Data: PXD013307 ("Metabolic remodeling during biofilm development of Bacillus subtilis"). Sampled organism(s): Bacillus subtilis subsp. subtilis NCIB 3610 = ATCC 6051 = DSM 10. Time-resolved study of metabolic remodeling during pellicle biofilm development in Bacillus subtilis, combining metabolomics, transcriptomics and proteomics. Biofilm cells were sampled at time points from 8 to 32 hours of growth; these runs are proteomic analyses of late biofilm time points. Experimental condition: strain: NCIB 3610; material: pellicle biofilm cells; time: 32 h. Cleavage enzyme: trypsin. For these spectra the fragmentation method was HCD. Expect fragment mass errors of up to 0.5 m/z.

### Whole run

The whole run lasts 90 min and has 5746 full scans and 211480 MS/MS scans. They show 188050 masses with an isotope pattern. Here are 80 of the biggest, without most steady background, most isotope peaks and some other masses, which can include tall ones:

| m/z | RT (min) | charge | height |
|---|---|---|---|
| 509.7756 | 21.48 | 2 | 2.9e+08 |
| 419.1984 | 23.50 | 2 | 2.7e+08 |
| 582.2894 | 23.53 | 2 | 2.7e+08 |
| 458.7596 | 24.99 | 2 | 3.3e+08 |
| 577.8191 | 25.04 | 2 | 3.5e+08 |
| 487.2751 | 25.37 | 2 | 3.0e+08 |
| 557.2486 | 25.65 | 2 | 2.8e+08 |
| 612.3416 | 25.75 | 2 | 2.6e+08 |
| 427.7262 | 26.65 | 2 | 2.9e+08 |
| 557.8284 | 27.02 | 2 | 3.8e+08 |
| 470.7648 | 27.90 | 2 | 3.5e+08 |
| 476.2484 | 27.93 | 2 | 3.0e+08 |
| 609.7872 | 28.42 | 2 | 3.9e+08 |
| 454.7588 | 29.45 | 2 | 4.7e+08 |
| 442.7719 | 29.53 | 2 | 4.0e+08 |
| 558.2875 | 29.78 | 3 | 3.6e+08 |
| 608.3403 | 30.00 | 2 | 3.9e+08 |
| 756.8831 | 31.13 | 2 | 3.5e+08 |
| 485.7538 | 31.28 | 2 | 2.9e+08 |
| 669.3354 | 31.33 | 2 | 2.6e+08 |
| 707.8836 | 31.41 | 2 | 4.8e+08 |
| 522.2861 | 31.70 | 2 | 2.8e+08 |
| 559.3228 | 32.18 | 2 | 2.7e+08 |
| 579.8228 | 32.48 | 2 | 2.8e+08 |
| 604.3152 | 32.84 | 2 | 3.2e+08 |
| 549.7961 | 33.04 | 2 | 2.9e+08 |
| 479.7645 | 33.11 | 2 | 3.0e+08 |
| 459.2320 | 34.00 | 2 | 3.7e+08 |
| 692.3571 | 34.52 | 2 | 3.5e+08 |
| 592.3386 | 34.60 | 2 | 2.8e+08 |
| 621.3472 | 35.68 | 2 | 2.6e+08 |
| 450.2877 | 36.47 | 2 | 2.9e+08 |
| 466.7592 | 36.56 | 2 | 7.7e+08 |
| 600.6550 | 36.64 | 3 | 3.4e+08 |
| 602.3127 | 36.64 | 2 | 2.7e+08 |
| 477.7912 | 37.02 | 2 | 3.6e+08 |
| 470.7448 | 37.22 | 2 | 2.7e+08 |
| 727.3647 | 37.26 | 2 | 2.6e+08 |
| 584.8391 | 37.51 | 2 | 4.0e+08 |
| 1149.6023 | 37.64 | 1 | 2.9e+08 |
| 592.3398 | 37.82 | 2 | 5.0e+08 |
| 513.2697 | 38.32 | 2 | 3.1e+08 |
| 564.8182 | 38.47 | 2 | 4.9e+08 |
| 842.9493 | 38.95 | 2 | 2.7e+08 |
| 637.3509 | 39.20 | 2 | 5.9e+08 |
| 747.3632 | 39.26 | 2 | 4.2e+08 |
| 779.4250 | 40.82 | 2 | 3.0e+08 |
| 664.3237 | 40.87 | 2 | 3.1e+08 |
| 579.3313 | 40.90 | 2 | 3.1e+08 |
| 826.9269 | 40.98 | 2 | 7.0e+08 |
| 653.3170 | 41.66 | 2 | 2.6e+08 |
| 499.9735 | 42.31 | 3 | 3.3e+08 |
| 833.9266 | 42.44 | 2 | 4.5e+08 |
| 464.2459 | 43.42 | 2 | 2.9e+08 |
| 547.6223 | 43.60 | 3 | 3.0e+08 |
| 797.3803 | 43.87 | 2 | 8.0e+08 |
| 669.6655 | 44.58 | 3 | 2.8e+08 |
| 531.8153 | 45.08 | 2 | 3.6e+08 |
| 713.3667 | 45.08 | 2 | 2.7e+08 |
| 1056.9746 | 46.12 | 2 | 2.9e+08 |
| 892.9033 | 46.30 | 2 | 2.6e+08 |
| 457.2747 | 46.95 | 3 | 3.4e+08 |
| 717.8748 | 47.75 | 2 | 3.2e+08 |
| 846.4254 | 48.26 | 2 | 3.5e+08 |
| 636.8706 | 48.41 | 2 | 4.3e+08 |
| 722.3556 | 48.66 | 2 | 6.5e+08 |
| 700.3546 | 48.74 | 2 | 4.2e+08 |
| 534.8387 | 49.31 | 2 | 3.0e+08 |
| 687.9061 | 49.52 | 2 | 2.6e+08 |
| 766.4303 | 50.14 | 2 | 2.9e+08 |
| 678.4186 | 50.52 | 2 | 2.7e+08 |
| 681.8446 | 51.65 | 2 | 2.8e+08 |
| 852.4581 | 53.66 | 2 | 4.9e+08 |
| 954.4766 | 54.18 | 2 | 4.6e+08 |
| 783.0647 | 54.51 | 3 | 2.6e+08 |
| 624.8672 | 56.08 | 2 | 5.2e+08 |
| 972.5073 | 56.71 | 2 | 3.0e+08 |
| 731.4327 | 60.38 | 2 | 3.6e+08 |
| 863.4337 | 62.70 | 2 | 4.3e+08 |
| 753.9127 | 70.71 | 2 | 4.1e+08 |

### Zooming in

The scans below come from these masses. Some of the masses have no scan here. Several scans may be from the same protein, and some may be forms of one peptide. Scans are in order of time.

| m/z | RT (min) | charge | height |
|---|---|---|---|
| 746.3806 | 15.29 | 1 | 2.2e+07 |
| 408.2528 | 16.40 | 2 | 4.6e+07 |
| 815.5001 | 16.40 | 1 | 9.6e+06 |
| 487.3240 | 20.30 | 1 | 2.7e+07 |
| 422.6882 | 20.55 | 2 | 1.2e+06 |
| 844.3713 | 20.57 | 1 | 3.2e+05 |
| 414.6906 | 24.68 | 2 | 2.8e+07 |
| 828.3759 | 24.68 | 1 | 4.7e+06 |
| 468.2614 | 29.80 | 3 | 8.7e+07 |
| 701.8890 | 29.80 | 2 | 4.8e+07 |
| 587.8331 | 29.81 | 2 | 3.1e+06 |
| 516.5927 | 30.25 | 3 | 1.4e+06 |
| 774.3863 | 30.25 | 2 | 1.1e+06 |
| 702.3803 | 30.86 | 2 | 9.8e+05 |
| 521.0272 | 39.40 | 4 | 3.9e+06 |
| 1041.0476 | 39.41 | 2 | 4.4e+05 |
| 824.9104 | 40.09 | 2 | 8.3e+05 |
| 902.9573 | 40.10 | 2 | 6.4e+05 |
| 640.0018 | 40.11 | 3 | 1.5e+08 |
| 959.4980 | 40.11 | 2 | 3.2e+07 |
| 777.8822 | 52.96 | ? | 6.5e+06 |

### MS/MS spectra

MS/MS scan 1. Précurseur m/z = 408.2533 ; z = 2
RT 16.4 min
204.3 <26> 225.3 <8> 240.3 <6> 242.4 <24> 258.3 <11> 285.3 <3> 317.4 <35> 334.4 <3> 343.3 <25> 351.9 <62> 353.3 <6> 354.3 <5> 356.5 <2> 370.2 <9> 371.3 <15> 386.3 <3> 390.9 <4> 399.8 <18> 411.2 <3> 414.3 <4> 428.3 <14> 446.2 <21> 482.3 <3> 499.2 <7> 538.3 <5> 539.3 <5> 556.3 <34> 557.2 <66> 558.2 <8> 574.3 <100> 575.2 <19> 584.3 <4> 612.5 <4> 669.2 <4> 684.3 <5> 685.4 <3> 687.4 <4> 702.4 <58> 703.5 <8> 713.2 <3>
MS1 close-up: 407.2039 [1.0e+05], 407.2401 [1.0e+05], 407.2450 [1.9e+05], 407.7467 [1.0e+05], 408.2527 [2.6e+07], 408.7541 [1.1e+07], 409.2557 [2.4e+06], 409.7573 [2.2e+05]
Sequence: LKQELGK
Reliability: 99%
Peaks accounted for:
204.3 <26> [y2] 225.3 <8> [b2-NH3] 240.3 <6> [unknown] 242.4 <24> [b2] 258.3 <11> [unknown] 285.3 <3> [unknown] 317.4 <35> [y3] 334.4 <3> [unknown] 343.3 <25> [unknown] 351.9 <62> [y6(2+)] 353.3 <6> [b3-NH3] 354.3 <5> [unknown] 356.5 <2> [unknown] 370.2 <9> [b3] 371.3 <15> [unknown] 386.3 <3> [unknown] 390.9 <4> [unknown] 399.8 <18> [unknown] 411.2 <3> [unknown] 414.3 <4> [unknown] 428.3 <14> [y4-H2O] 446.2 <21> [y4] 482.3 <3> [b4-NH3] 499.2 <7> [b4] 538.3 <5> [unknown] 539.3 <5> [unknown] 556.3 <34> [unknown] 557.2 <66> [unknown] 558.2 <8> [unknown] 574.3 <100> [y5] 575.2 <19> [y5 M+1] 584.3 <4> [unknown] 612.5 <4> [unknown] 669.2 <4> [b6] 684.3 <5> [y6-H2O] 685.4 <3> [unknown] 687.4 <4> [unknown] 702.4 <58> [y6] 703.5 <8> [y6 M+1] 713.2 <3> [unknown]

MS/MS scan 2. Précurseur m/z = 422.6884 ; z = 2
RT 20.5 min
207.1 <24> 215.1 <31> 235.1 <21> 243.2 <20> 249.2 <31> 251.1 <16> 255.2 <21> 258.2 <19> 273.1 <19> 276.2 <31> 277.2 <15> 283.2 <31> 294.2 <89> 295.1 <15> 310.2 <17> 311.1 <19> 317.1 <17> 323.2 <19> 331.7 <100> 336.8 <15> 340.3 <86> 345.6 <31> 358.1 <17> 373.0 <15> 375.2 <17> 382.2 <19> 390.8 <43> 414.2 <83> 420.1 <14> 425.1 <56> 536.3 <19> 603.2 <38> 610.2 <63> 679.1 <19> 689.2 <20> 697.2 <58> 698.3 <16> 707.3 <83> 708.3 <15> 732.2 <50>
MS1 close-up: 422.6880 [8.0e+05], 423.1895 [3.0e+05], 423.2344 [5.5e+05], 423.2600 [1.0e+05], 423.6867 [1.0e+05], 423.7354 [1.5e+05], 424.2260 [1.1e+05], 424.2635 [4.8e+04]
Sequence: M(ox)SGQMFK
Reliability: 99%
Peaks accounted for:
207.1 <24> [a2] 215.1 <31> [unknown] 235.1 <21> [b2] 243.2 <20> [unknown] 249.2 <31> [unknown] 251.1 <16> [unknown] 255.2 <21> [unknown] 258.2 <19> [unknown] 273.1 <19> [unknown] 276.2 <31> [y2-H2O] 277.2 <15> [unknown] 283.2 <31> [unknown] 294.2 <89> [y2] 295.1 <15> [unknown] 310.2 <17> [unknown] 311.1 <19> [unknown] 317.1 <17> [unknown] 323.2 <19> [unknown] 331.7 <100> [unknown] 336.8 <15> [unknown] 340.3 <86> [unknown] 345.6 <31> [unknown] 358.1 <17> [unknown] 373.0 <15> [unknown] 375.2 <17> [unknown] 382.2 <19> [unknown] 390.8 <43> [unknown] 414.2 <83> [unknown] 420.1 <14> [b4] 425.1 <56> [y3] 536.3 <19> [unknown] 603.2 <38> [unknown] 610.2 <63> [y5] 679.1 <19> [unknown] 689.2 <20> [unknown] 697.2 <58> [y6] 698.3 <16> [unknown] 707.3 <83> [unknown] 708.3 <15> [unknown] 732.2 <50> [unknown]

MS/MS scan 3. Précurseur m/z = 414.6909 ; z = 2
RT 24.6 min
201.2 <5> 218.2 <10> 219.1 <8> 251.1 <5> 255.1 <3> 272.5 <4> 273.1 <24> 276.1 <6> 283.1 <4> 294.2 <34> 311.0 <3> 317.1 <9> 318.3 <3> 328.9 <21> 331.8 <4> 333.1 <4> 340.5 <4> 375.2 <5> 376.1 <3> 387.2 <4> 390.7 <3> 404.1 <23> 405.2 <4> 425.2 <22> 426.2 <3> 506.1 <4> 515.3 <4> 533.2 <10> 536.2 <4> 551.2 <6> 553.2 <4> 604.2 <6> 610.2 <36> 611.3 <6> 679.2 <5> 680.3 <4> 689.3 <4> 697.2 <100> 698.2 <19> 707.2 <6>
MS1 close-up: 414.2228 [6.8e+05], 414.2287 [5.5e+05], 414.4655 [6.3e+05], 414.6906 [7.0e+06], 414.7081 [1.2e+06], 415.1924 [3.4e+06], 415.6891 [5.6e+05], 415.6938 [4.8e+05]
Relative to scan 2, this peptide measures about 16.00 Da lighter. The peaks in common include scan 2's y2, y3, y5 and y6. Moved by the same mass: scan 2's b2 to 219.1, b4 to 404.1.
Sequence: MSGQMFK
Reliability: 99%
Peaks accounted for:
201.2 <5> [b2-H2O] 218.2 <10> [unknown] 219.1 <8> [b2] 251.1 <5> [unknown] 255.1 <3> [unknown] 272.5 <4> [unknown] 273.1 <24> [unknown] 276.1 <6> [b3] 283.1 <4> [unknown] 294.2 <34> [y2] 311.0 <3> [unknown] 317.1 <9> [unknown] 318.3 <3> [unknown] 328.9 <21> [unknown] 331.8 <4> [unknown] 333.1 <4> [unknown] 340.5 <4> [unknown] 375.2 <5> [unknown] 376.1 <3> [unknown] 387.2 <4> [b4-NH3] 390.7 <3> [unknown] 404.1 <23> [b4] 405.2 <4> [b4 M+1] 425.2 <22> [y3] 426.2 <3> [y3 M+1] 506.1 <4> [unknown] 515.3 <4> [unknown] 533.2 <10> [unknown] 536.2 <4> [y4-NH3] 551.2 <6> [unknown] 553.2 <4> [y4] 604.2 <6> [unknown] 610.2 <36> [y5] 611.3 <6> [y5 M+1] 679.2 <5> [y6-H2O] 680.3 <4> [unknown] 689.3 <4> [unknown] 697.2 <100> [y6] 698.2 <19> [y6 M+1] 707.2 <6> [unknown]

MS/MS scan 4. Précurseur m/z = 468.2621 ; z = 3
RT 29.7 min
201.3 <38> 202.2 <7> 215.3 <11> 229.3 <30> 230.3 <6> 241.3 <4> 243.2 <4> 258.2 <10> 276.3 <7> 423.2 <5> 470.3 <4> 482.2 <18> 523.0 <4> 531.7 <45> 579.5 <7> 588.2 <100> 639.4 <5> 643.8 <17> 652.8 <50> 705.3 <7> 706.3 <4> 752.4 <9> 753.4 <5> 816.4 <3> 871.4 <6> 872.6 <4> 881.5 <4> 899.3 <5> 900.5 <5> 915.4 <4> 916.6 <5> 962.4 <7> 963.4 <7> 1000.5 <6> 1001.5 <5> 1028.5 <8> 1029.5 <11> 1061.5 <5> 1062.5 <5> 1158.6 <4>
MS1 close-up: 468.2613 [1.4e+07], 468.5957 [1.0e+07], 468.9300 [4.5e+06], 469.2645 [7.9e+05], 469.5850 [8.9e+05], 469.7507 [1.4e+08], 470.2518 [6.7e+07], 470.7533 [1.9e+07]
Sequence: VEIVTRPANFEK
Reliability: 99%
Peaks accounted for:
201.3 <38> [a2] 202.2 <7> [unknown] 215.3 <11> [unknown] 229.3 <30> [b2] 230.3 <6> [unknown] 241.3 <4> [unknown] 243.2 <4> [unknown] 258.2 <10> [y2-H2O] 276.3 <7> [y2] 423.2 <5> [unknown] 470.3 <4> [unknown] 482.2 <18> [y8(2+) or b9-NH3(2+)] 523.0 <4> [unknown] 531.7 <45> [y9(2+)] 579.5 <7> [unknown] 588.2 <100> [y10(2+)] 639.4 <5> [unknown] 643.8 <17> [y11-NH3(2+) or y11-H2O(2+)] 652.8 <50> [y11(2+)] 705.3 <7> [y6] 706.3 <4> [y6 M+1] 752.4 <9> [unknown] 753.4 <5> [unknown] 816.4 <3> [unknown] 871.4 <6> [unknown] 872.6 <4> [unknown] 881.5 <4> [unknown] 899.3 <5> [unknown] 900.5 <5> [unknown] 915.4 <4> [unknown] 916.6 <5> [unknown] 962.4 <7> [y8] 963.4 <7> [unknown] 1000.5 <6> [unknown] 1001.5 <5> [unknown] 1028.5 <8> [unknown] 1029.5 <11> [unknown] 1061.5 <5> [y9] 1062.5 <5> [unknown] 1158.6 <4> [unknown]

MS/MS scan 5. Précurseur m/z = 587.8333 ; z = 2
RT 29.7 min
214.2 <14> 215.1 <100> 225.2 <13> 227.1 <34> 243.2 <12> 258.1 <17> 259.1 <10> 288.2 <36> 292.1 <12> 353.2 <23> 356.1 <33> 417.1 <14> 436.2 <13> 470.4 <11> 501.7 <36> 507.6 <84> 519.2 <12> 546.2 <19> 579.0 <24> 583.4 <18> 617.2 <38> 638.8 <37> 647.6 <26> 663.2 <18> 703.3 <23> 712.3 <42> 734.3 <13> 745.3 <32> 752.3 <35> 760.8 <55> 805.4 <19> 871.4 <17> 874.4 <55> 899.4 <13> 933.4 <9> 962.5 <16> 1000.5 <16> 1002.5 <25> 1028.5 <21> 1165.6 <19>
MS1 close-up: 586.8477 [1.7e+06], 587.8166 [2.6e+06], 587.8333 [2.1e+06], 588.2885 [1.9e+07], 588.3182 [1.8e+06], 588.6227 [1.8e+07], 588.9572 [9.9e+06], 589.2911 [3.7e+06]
Sequence: IVTRPANFEK
Reliability: 99%
Peaks accounted for:
214.2 <14> [unknown] 215.1 <100> [unknown] 225.2 <13> [unknown] 227.1 <34> [unknown] 243.2 <12> [unknown] 258.1 <17> [y2-H2O] 259.1 <10> [unknown] 288.2 <36> [unknown] 292.1 <12> [unknown] 353.2 <23> [y6(2+)] 356.1 <33> [unknown] 417.1 <14> [unknown] 436.2 <13> [unknown] 470.4 <11> [b4] 501.7 <36> [unknown] 507.6 <84> [unknown] 519.2 <12> [y4-H2O] 546.2 <19> [unknown] 579.0 <24> [parent-H2O(2+)] 583.4 <18> [unknown] 617.2 <38> [unknown] 638.8 <37> [unknown] 647.6 <26> [unknown] 663.2 <18> [unknown] 703.3 <23> [unknown] 712.3 <42> [unknown] 734.3 <13> [b7-H2O] 745.3 <32> [unknown] 752.3 <35> [b7] 760.8 <55> [unknown] 805.4 <19> [unknown] 871.4 <17> [unknown] 874.4 <55> [unknown] 899.4 <13> [b8] 933.4 <9> [unknown] 962.5 <16> [y8] 1000.5 <16> [unknown] 1002.5 <25> [unknown] 1028.5 <21> [b9] 1165.6 <19> [unknown]

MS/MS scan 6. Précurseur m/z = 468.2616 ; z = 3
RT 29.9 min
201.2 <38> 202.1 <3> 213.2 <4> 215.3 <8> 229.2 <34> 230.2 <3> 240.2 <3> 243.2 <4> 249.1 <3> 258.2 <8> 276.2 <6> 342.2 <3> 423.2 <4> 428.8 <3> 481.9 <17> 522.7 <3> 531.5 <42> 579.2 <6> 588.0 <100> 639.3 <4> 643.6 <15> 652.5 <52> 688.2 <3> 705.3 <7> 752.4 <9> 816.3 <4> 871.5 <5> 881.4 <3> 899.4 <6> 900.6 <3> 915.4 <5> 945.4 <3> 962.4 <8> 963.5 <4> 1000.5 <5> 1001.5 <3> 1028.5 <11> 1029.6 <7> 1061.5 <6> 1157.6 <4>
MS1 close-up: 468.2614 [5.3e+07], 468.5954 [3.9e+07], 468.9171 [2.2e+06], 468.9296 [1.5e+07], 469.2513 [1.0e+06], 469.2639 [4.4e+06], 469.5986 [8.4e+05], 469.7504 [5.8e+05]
Same precursor as scan 4 and at about the same time. Shared peaks include that scan's b2, y2, y6, y8, y9, y9(2+), y10(2+) and y11(2+).
Sequence: VEIVTRPANFEK
Reliability: 99%
Peaks accounted for:
201.2 <38> [a2] 202.1 <3> [unknown] 213.2 <4> [unknown] 215.3 <8> [unknown] 229.2 <34> [b2] 230.2 <3> [unknown] 240.2 <3> [unknown] 243.2 <4> [unknown] 249.1 <3> [unknown] 258.2 <8> [unknown] 276.2 <6> [y2] 342.2 <3> [b3] 423.2 <4> [unknown] 428.8 <3> [unknown] 481.9 <17> [y8(2+) or b9-H2O(2+)] 522.7 <3> [unknown] 531.5 <42> [y9(2+)] 579.2 <6> [unknown] 588.0 <100> [y10(2+)] 639.3 <4> [unknown] 643.6 <15> [y11-H2O(2+)] 652.5 <52> [y11(2+)] 688.2 <3> [unknown] 705.3 <7> [y6] 752.4 <9> [unknown] 816.3 <4> [unknown] 871.5 <5> [unknown] 881.4 <3> [unknown] 899.4 <6> [unknown] 900.6 <3> [unknown] 915.4 <5> [unknown] 945.4 <3> [y8-NH3] 962.4 <8> [y8] 963.5 <4> [unknown] 1000.5 <5> [unknown] 1001.5 <3> [unknown] 1028.5 <11> [unknown] 1029.6 <7> [unknown] 1061.5 <6> [y9] 1157.6 <4> [y10-NH3]

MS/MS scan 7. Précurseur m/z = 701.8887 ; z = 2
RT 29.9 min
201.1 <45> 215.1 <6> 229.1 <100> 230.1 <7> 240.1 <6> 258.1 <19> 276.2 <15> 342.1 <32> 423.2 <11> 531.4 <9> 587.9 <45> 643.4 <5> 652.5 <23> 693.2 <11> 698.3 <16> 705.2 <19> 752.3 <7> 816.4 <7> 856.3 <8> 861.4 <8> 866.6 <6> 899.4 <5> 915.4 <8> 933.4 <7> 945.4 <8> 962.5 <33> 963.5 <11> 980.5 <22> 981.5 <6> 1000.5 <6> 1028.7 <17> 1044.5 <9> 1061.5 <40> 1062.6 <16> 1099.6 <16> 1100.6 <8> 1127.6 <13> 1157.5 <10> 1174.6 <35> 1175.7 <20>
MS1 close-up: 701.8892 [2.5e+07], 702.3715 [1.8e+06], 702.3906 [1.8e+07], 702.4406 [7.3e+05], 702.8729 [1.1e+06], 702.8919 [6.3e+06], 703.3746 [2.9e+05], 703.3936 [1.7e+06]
The same neutral mass as scan 6, at another charge and at about the same time. Shared peaks include scan 6's b3, y2, y6, y8, y9, y9(2+), y10(2+) and y11(2+).
Sequence: VEIVTRPANFEK
Reliability: 99%
Peaks accounted for:
201.1 <45> [a2] 215.1 <6> [unknown] 229.1 <100> [b2] 230.1 <7> [unknown] 240.1 <6> [unknown] 258.1 <19> [y2-H2O] 276.2 <15> [y2] 342.1 <32> [b3] 423.2 <11> [y3 or b4-H2O] 531.4 <9> [y9(2+)] 587.9 <45> [y10(2+)] 643.4 <5> [y11-H2O(2+)] 652.5 <23> [y11(2+)] 693.2 <11> [unknown] 698.3 <16> [b6] 705.2 <19> [y6] 752.3 <7> [unknown] 816.4 <7> [unknown] 856.3 <8> [unknown] 861.4 <8> [y7] 866.6 <6> [b8] 899.4 <5> [unknown] 915.4 <8> [unknown] 933.4 <7> [unknown] 945.4 <8> [y8-NH3] 962.5 <33> [y8] 963.5 <11> [unknown] 980.5 <22> [b9] 981.5 <6> [b9 M+1] 1000.5 <6> [unknown] 1028.7 <17> [unknown] 1044.5 <9> [y9-NH3] 1061.5 <40> [y9] 1062.6 <16> [y9 M+1] 1099.6 <16> [a10] 1100.6 <8> [unknown] 1127.6 <13> [b10] 1157.5 <10> [y10-NH3] 1174.6 <35> [y10] 1175.7 <20> [y10 M+1]

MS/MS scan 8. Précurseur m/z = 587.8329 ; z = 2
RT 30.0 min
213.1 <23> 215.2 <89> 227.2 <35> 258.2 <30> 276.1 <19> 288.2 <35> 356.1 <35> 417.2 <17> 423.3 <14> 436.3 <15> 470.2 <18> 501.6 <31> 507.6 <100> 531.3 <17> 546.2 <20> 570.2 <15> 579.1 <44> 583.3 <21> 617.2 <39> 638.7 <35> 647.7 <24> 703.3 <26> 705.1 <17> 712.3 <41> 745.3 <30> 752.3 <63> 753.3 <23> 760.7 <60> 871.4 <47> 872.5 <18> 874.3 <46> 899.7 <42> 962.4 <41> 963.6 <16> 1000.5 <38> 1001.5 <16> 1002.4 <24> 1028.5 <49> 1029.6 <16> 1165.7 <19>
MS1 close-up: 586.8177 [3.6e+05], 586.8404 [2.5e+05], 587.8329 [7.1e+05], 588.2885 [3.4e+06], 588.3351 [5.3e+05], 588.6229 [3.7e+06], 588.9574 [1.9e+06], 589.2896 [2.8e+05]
The same precursor as scan 5 and at about the same time. Shared peaks include scan 5's b4, b7, b9 and y8.
Sequence: IVTRPANFEK
Reliability: 99%
Peaks accounted for:
213.1 <23> [b2] 215.2 <89> [unknown] 227.2 <35> [unknown] 258.2 <30> [unknown] 276.1 <19> [y2] 288.2 <35> [unknown] 356.1 <35> [unknown] 417.2 <17> [unknown] 423.3 <14> [y3] 436.3 <15> [unknown] 470.2 <18> [b4] 501.6 <31> [unknown] 507.6 <100> [unknown] 531.3 <17> [y9(2+)] 546.2 <20> [unknown] 570.2 <15> [unknown] 579.1 <44> [parent-H2O(2+)] 583.3 <21> [unknown] 617.2 <39> [unknown] 638.7 <35> [unknown] 647.7 <24> [unknown] 703.3 <26> [unknown] 705.1 <17> [y6] 712.3 <41> [unknown] 745.3 <30> [unknown] 752.3 <63> [b7] 753.3 <23> [b7 M+1] 760.7 <60> [unknown] 871.4 <47> [unknown] 872.5 <18> [unknown] 874.3 <46> [unknown] 899.7 <42> [unknown] 962.4 <41> [y8] 963.6 <16> [y8 M+1] 1000.5 <38> [unknown] 1001.5 <16> [unknown] 1002.4 <24> [unknown] 1028.5 <49> [b9] 1029.6 <16> [b9 M+1] 1165.7 <19> [unknown]

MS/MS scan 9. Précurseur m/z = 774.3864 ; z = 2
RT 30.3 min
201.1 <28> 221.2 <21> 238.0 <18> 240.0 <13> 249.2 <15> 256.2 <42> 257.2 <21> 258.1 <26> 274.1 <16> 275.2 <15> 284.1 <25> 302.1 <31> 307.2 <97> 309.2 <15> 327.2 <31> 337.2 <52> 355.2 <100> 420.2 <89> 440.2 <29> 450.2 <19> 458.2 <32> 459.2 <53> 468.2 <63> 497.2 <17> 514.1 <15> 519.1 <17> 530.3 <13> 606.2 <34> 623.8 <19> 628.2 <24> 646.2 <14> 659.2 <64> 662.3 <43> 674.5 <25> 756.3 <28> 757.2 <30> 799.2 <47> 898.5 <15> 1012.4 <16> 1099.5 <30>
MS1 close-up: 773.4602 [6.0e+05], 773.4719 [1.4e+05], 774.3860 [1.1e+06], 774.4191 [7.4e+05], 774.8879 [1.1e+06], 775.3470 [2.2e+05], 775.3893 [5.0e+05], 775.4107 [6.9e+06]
Sequence: SLTFSNVHGC(cam)GLQK
Reliability: 99%
Peaks accounted for:
201.1 <28> [b2] 221.2 <21> [unknown] 238.0 <18> [unknown] 240.0 <13> [unknown] 249.2 <15> [unknown] 256.2 <42> [unknown] 257.2 <21> [unknown] 258.1 <26> [y2-NH3] 274.1 <16> [a3] 275.2 <15> [unknown] 284.1 <25> [b3-H2O] 302.1 <31> [b3] 307.2 <97> [unknown] 309.2 <15> [unknown] 327.2 <31> [unknown] 337.2 <52> [unknown] 355.2 <100> [unknown] 420.2 <89> [unknown] 440.2 <29> [unknown] 450.2 <19> [y8(2+)] 458.2 <32> [unknown] 459.2 <53> [unknown] 468.2 <63> [unknown] 497.2 <17> [unknown] 514.1 <15> [unknown] 519.1 <17> [unknown] 530.3 <13> [unknown] 606.2 <34> [unknown] 623.8 <19> [y11(2+)] 628.2 <24> [unknown] 646.2 <14> [unknown] 659.2 <64> [unknown] 662.3 <43> [y6] 674.5 <25> [y12(2+)] 756.3 <28> [unknown] 757.2 <30> [unknown] 799.2 <47> [y7] 898.5 <15> [y8] 1012.4 <16> [y9] 1099.5 <30> [y10]

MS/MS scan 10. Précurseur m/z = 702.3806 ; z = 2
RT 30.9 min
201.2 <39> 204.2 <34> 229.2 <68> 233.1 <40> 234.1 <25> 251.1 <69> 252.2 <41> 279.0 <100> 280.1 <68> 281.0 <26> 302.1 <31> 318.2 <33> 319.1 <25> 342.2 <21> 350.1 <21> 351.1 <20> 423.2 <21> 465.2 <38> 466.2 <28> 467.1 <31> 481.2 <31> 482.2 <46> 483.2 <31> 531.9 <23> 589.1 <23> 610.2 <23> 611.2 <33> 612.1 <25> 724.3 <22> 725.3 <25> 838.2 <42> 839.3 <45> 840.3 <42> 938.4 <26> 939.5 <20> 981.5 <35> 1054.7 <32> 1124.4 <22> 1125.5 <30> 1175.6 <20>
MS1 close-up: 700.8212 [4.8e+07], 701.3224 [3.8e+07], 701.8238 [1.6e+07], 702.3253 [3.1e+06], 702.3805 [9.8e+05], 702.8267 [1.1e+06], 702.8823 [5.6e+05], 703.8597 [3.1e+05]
Sequence: VEIVTRPAN(deam)FEK
Reliability: 25%
Peaks accounted for:
201.2 <39> [a2] 204.2 <34> [unknown] 229.2 <68> [b2] 233.1 <40> [unknown] 234.1 <25> [unknown] 251.1 <69> [unknown] 252.2 <41> [unknown] 279.0 <100> [unknown] 280.1 <68> [unknown] 281.0 <26> [unknown] 302.1 <31> [unknown] 318.2 <33> [unknown] 319.1 <25> [unknown] 342.2 <21> [b3] 350.1 <21> [b6(2+)] 351.1 <20> [unknown] 423.2 <21> [y3 or b4-H2O] 465.2 <38> [unknown] 466.2 <28> [unknown] 467.1 <31> [unknown] 481.2 <31> [unknown] 482.2 <46> [y8(2+)] 483.2 <31> [unknown] 531.9 <23> [y9(2+)] 589.1 <23> [unknown] 610.2 <23> [unknown] 611.2 <33> [unknown] 612.1 <25> [unknown] 724.3 <22> [unknown] 725.3 <25> [unknown] 838.2 <42> [unknown] 839.3 <45> [unknown] 840.3 <42> [unknown] 938.4 <26> [unknown] 939.5 <20> [unknown] 981.5 <35> [b9] 1054.7 <32> [unknown] 1124.4 <22> [unknown] 1125.5 <30> [unknown] 1175.6 <20> [y10]

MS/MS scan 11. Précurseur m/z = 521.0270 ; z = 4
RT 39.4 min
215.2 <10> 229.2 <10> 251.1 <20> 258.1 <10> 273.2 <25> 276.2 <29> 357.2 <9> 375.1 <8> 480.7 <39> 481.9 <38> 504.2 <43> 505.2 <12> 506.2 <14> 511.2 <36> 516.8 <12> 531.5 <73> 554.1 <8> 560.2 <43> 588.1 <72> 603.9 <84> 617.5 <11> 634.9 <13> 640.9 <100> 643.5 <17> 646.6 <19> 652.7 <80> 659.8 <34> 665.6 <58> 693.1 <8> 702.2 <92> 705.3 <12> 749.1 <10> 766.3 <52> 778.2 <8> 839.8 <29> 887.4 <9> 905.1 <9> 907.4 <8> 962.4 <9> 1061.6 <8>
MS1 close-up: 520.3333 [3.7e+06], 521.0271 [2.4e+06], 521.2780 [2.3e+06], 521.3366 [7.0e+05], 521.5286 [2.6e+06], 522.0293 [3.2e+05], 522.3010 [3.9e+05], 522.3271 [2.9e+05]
Against scan 4, the neutral mass is about 678.31 Da heavier. Recurring here: scan 4's y2, y6, y8, y9, y9(2+), y10(2+) and y11(2+). Shifted by that mass: scan 4's b2 to 907.4 (b8 here).
Sequence: SGQMFKVEIVTRPANFEK
Reliability: 99%
Peaks accounted for:
215.2 <10> [unknown] 229.2 <10> [unknown] 251.1 <20> [unknown] 258.1 <10> [y2-H2O] 273.2 <25> [b3] 276.2 <29> [y2] 357.2 <9> [unknown] 375.1 <8> [unknown] 480.7 <39> [unknown] 481.9 <38> [unknown] 504.2 <43> [unknown] 505.2 <12> [unknown] 506.2 <14> [unknown] 511.2 <36> [y13(3+) or b9(2+)] 516.8 <12> [parent-H2O(4+)] 531.5 <73> [y9(2+)] 554.1 <8> [unknown] 560.2 <43> [b10(2+) or y14(3+)] 588.1 <72> [y10(2+)] 603.9 <84> [y15(3+)] 617.5 <11> [unknown] 634.9 <13> [unknown] 640.9 <100> [unknown] 643.5 <17> [y11-H2O(2+)] 646.6 <19> [y16(3+)] 652.7 <80> [y11(2+)] 659.8 <34> [unknown] 665.6 <58> [y17(3+)] 693.1 <8> [y12-H2O(2+)] 702.2 <92> [y12(2+)] 705.3 <12> [y6] 749.1 <10> [unknown] 766.3 <52> [y13(2+)] 778.2 <8> [b7] 839.8 <29> [y14(2+)] 887.4 <9> [unknown] 905.1 <9> [y15(2+)] 907.4 <8> [b8] 962.4 <9> [y8] 1061.6 <8> [y9]

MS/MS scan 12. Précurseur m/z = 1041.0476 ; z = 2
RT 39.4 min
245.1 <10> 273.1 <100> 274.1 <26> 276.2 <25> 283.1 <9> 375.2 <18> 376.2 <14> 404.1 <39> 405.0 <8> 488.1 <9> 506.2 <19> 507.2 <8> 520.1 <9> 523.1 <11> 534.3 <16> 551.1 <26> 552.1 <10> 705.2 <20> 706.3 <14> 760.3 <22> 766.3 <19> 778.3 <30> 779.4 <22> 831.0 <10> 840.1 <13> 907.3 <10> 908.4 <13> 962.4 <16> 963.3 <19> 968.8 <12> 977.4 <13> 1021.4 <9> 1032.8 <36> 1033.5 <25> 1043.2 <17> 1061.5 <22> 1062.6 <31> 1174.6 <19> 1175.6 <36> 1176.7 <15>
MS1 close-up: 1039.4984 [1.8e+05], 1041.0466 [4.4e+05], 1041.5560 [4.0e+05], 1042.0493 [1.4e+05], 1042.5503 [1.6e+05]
The same neutral mass as scan 11, in a different charge state and at about the same time. Recurring here: scan 11's b3, b7, b8, y2, y6, y8 and y9.
Sequence: SGQMFKVEIVTRPANFEK
Reliability: 99%
Peaks accounted for:
245.1 <10> [a3] 273.1 <100> [b3] 274.1 <26> [unknown] 276.2 <25> [y2] 283.1 <9> [unknown] 375.2 <18> [unknown] 376.2 <14> [unknown] 404.1 <39> [b4] 405.0 <8> [b4 M+1] 488.1 <9> [unknown] 506.2 <19> [unknown] 507.2 <8> [unknown] 520.1 <9> [y4-NH3] 523.1 <11> [a5] 534.3 <16> [unknown] 551.1 <26> [b5] 552.1 <10> [b5 M+1] 705.2 <20> [y6] 706.3 <14> [unknown] 760.3 <22> [b7-H2O] 766.3 <19> [unknown] 778.3 <30> [b7] 779.4 <22> [unknown] 831.0 <10> [unknown] 840.1 <13> [unknown] 907.3 <10> [b8] 908.4 <13> [unknown] 962.4 <16> [y8] 963.3 <19> [unknown] 968.8 <12> [unknown] 977.4 <13> [unknown] 1021.4 <9> [unknown] 1032.8 <36> [unknown] 1033.5 <25> [unknown] 1043.2 <17> [unknown] 1061.5 <22> [y9] 1062.6 <31> [unknown] 1174.6 <19> [y10] 1175.6 <36> [unknown] 1176.7 <15> [unknown]

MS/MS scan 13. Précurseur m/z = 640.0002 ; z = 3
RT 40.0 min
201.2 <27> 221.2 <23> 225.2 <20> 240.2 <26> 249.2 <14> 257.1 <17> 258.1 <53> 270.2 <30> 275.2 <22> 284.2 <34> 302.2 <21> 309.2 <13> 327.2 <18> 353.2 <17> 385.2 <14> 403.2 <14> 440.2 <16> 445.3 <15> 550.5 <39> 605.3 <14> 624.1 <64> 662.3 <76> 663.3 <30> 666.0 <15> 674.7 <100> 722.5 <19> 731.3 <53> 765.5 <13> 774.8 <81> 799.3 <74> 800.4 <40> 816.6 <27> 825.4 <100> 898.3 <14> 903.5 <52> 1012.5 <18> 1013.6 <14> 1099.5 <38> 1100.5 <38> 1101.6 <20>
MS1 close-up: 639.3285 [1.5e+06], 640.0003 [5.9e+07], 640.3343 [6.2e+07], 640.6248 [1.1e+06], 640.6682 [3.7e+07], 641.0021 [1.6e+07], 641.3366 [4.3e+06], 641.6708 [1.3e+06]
Compared with scan 9, this peptide measures about 370.22 Da heavier. The peaks in common include that scan's y6, y7, y8, y9, y10, y11(2+) and y12(2+).
Sequence: IGVTSLTFSNVHGC(cam)GLQK
Reliability: 99%
Peaks accounted for:
201.2 <27> [unknown] 221.2 <23> [unknown] 225.2 <20> [unknown] 240.2 <26> [unknown] 249.2 <14> [unknown] 257.1 <17> [y2-H2O] 258.1 <53> [y2-NH3] 270.2 <30> [b3] 275.2 <22> [y2] 284.2 <34> [unknown] 302.2 <21> [unknown] 309.2 <13> [unknown] 327.2 <18> [unknown] 353.2 <17> [b4-H2O] 385.2 <14> [unknown] 403.2 <14> [unknown] 440.2 <16> [b5-H2O] 445.3 <15> [y4] 550.5 <39> [y10(2+) or y15(3+)] 605.3 <14> [y5] 624.1 <64> [y11(2+)] 662.3 <76> [y6] 663.3 <30> [y6 M+1] 666.0 <15> [unknown] 674.7 <100> [y12(2+)] 722.5 <19> [unknown] 731.3 <53> [y13(2+)] 765.5 <13> [y14-H2O(2+)] 774.8 <81> [y14(2+)] 799.3 <74> [y7] 800.4 <40> [y7 M+1] 816.6 <27> [unknown] 825.4 <100> [y15(2+)] 898.3 <14> [y8] 903.5 <52> [unknown] 1012.5 <18> [y9] 1013.6 <14> [y9 M+1] 1099.5 <38> [y10] 1100.5 <38> [unknown] 1101.6 <20> [unknown]

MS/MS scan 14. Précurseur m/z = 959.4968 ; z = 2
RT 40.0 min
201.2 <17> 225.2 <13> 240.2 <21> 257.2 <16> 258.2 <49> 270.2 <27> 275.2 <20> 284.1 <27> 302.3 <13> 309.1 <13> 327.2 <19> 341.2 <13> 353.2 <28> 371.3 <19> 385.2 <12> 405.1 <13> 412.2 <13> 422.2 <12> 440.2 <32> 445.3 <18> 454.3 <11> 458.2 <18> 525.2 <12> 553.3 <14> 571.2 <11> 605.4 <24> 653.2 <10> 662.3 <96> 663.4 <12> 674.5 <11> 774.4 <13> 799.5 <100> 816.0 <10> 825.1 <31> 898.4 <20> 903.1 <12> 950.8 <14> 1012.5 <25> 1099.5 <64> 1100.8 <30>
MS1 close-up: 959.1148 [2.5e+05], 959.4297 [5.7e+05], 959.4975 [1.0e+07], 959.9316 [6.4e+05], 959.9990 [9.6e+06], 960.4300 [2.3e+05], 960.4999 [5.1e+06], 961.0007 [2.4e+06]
Same neutral mass as scan 13, in a different charge state and at about the same time. Shared peaks include scan 13's y6, y7, y8, y9, y10, y12(2+), y14(2+) and y15(2+).
Sequence: IGVTSLTFSNVHGC(cam)GLQK
Reliability: 99%
Peaks accounted for:
201.2 <17> [unknown] 225.2 <13> [unknown] 240.2 <21> [unknown] 257.2 <16> [y2-H2O] 258.2 <49> [y2-NH3] 270.2 <27> [b3] 275.2 <20> [y2] 284.1 <27> [unknown] 302.3 <13> [unknown] 309.1 <13> [unknown] 327.2 <19> [unknown] 341.2 <13> [unknown] 353.2 <28> [b4-H2O] 371.3 <19> [b4] 385.2 <12> [unknown] 405.1 <13> [unknown] 412.2 <13> [unknown] 422.2 <12> [unknown] 440.2 <32> [b5-H2O] 445.3 <18> [y4] 454.3 <11> [unknown] 458.2 <18> [b5] 525.2 <12> [unknown] 553.3 <14> [b6-H2O] 571.2 <11> [b6] 605.4 <24> [y5] 653.2 <10> [unknown] 662.3 <96> [y6] 663.4 <12> [y6 M+1] 674.5 <11> [y12(2+)] 774.4 <13> [y14(2+)] 799.5 <100> [y7] 816.0 <10> [unknown] 825.1 <31> [y15(2+)] 898.4 <20> [y8] 903.1 <12> [y17(2+)] 950.8 <14> [parent-H2O(2+)] 1012.5 <25> [y9] 1099.5 <64> [y10] 1100.8 <30> [unknown]

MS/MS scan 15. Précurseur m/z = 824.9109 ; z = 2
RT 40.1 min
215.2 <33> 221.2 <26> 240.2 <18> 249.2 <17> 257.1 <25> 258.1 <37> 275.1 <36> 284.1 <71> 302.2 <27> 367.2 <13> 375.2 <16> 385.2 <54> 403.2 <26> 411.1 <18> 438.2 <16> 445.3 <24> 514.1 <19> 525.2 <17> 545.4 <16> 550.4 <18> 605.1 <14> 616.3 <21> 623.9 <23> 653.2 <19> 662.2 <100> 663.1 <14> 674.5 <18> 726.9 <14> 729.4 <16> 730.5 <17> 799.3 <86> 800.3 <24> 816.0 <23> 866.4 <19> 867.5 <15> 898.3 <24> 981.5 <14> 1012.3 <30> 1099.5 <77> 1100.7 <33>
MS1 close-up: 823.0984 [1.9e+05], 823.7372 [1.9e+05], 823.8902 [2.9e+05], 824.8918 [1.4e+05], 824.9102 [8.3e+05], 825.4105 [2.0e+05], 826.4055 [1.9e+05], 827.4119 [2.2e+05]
Compared with scan 9, the neutral mass is about 101.05 Da heavier. The peaks in common include scan 9's y6, y7, y8, y9, y10, y11(2+) and y12(2+). Shifted by that mass: scan 9's b2 to 302.2 (b3 here), b3 to 403.2 (b4 here).
Sequence: TSLTFSNVHGC(cam)GLQK
Reliability: 99%
Peaks accounted for:
215.2 <33> [unknown] 221.2 <26> [unknown] 240.2 <18> [unknown] 249.2 <17> [unknown] 257.1 <25> [y2-H2O] 258.1 <37> [y2-NH3] 275.1 <36> [y2] 284.1 <71> [b3-H2O] 302.2 <27> [b3] 367.2 <13> [unknown] 375.2 <16> [a4] 385.2 <54> [b4-H2O] 403.2 <26> [b4] 411.1 <18> [unknown] 438.2 <16> [unknown] 445.3 <24> [y4] 514.1 <19> [unknown] 525.2 <17> [unknown] 545.4 <16> [unknown] 550.4 <18> [b5 or y10(2+)] 605.1 <14> [y5] 616.3 <21> [unknown] 623.9 <23> [y11(2+)] 653.2 <19> [unknown] 662.2 <100> [y6] 663.1 <14> [y6 M+1] 674.5 <18> [y12(2+)] 726.9 <14> [unknown] 729.4 <16> [unknown] 730.5 <17> [unknown] 799.3 <86> [y7] 800.3 <24> [y7 M+1] 816.0 <23> [parent-H2O(2+)] 866.4 <19> [unknown] 867.5 <15> [unknown] 898.3 <24> [y8] 981.5 <14> [unknown] 1012.3 <30> [y9] 1099.5 <77> [y10] 1100.7 <33> [y10 M+1]

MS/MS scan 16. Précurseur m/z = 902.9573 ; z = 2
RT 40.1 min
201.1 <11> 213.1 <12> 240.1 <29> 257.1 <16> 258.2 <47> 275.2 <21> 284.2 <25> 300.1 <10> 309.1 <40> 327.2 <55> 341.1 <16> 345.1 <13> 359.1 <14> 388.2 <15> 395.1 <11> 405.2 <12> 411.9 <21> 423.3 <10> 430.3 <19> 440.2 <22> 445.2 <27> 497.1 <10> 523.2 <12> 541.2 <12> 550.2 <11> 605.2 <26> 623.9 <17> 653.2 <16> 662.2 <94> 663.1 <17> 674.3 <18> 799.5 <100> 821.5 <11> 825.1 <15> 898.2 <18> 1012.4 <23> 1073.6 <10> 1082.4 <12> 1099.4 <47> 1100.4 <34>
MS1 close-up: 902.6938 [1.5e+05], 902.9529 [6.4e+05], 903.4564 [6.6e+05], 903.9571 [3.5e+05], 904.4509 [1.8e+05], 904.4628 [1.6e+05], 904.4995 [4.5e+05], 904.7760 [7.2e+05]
Relative to scan 13, this peptide measures about 113.08 Da lighter. Recurring here: scan 13's y6, y7, y8, y9, y10, y11(2+), y12(2+) and y15(2+).
Sequence: GVTSLTFSNVHGC(cam)GLQK
Reliability: 99%
Peaks accounted for:
201.1 <11> [unknown] 213.1 <12> [unknown] 240.1 <29> [b3-H2O] 257.1 <16> [y2-H2O] 258.2 <47> [b3] 275.2 <21> [y2] 284.2 <25> [unknown] 300.1 <10> [unknown] 309.1 <40> [unknown] 327.2 <55> [b4-H2O] 341.1 <16> [unknown] 345.1 <13> [b4] 359.1 <14> [unknown] 388.2 <15> [y3] 395.1 <11> [unknown] 405.2 <12> [unknown] 411.9 <21> [unknown] 423.3 <10> [unknown] 430.3 <19> [a5] 440.2 <22> [b5-H2O] 445.2 <27> [y4] 497.1 <10> [unknown] 523.2 <12> [unknown] 541.2 <12> [b6-H2O] 550.2 <11> [y10(2+)] 605.2 <26> [y5] 623.9 <17> [y11(2+)] 653.2 <16> [unknown] 662.2 <94> [y6] 663.1 <17> [y6 M+1] 674.3 <18> [y12(2+)] 799.5 <100> [y7] 821.5 <11> [unknown] 825.1 <15> [y15(2+)] 898.2 <18> [y8] 1012.4 <23> [y9] 1073.6 <10> [unknown] 1082.4 <12> [y10-NH3] 1099.4 <47> [y10] 1100.4 <34> [y10 M+1]

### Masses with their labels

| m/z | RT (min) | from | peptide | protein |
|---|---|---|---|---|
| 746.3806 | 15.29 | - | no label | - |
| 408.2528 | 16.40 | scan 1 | LKQELGK | nrgB |
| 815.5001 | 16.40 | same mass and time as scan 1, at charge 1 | LKQELGK | nrgB |
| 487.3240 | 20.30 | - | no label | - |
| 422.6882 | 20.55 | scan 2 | M(ox)SGQMFK | nrgB |
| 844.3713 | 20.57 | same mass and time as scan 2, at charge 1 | M(ox)SGQMFK | nrgB |
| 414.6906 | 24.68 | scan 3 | MSGQMFK | nrgB |
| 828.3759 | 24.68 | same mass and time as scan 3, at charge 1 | MSGQMFK | nrgB |
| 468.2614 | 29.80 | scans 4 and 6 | VEIVTRPANFEK | nrgB |
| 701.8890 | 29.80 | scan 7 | VEIVTRPANFEK | nrgB |
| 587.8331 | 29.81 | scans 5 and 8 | IVTRPANFEK | nrgB |
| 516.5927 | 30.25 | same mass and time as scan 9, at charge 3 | SLTFSNVHGC(cam)GLQK | nrgB |
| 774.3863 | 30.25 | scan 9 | SLTFSNVHGC(cam)GLQK | nrgB |
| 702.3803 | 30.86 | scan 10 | VEIVTRPAN(deam)FEK (only a guess) | nrgB, if the peptide is right |
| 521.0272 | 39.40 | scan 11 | SGQMFKVEIVTRPANFEK | nrgB |
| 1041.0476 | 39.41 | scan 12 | SGQMFKVEIVTRPANFEK | nrgB |
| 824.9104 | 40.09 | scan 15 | TSLTFSNVHGC(cam)GLQK | nrgB |
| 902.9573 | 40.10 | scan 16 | GVTSLTFSNVHGC(cam)GLQK | nrgB |
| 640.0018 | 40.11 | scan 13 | IGVTSLTFSNVHGC(cam)GLQK | nrgB |
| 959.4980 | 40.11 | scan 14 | IGVTSLTFSNVHGC(cam)GLQK | nrgB |
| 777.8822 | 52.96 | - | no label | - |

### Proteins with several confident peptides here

- Scans 1, 2, 3, 4, 5, 6, 7, 8, 9, 11, 12, 13, 14, 15 and 16: 9 peptides of Nitrogen regulatory PII-like protein (nrgB, Q07428). These scans cover residues 1-44 of its 116 residues. Scan 10 may belong here too.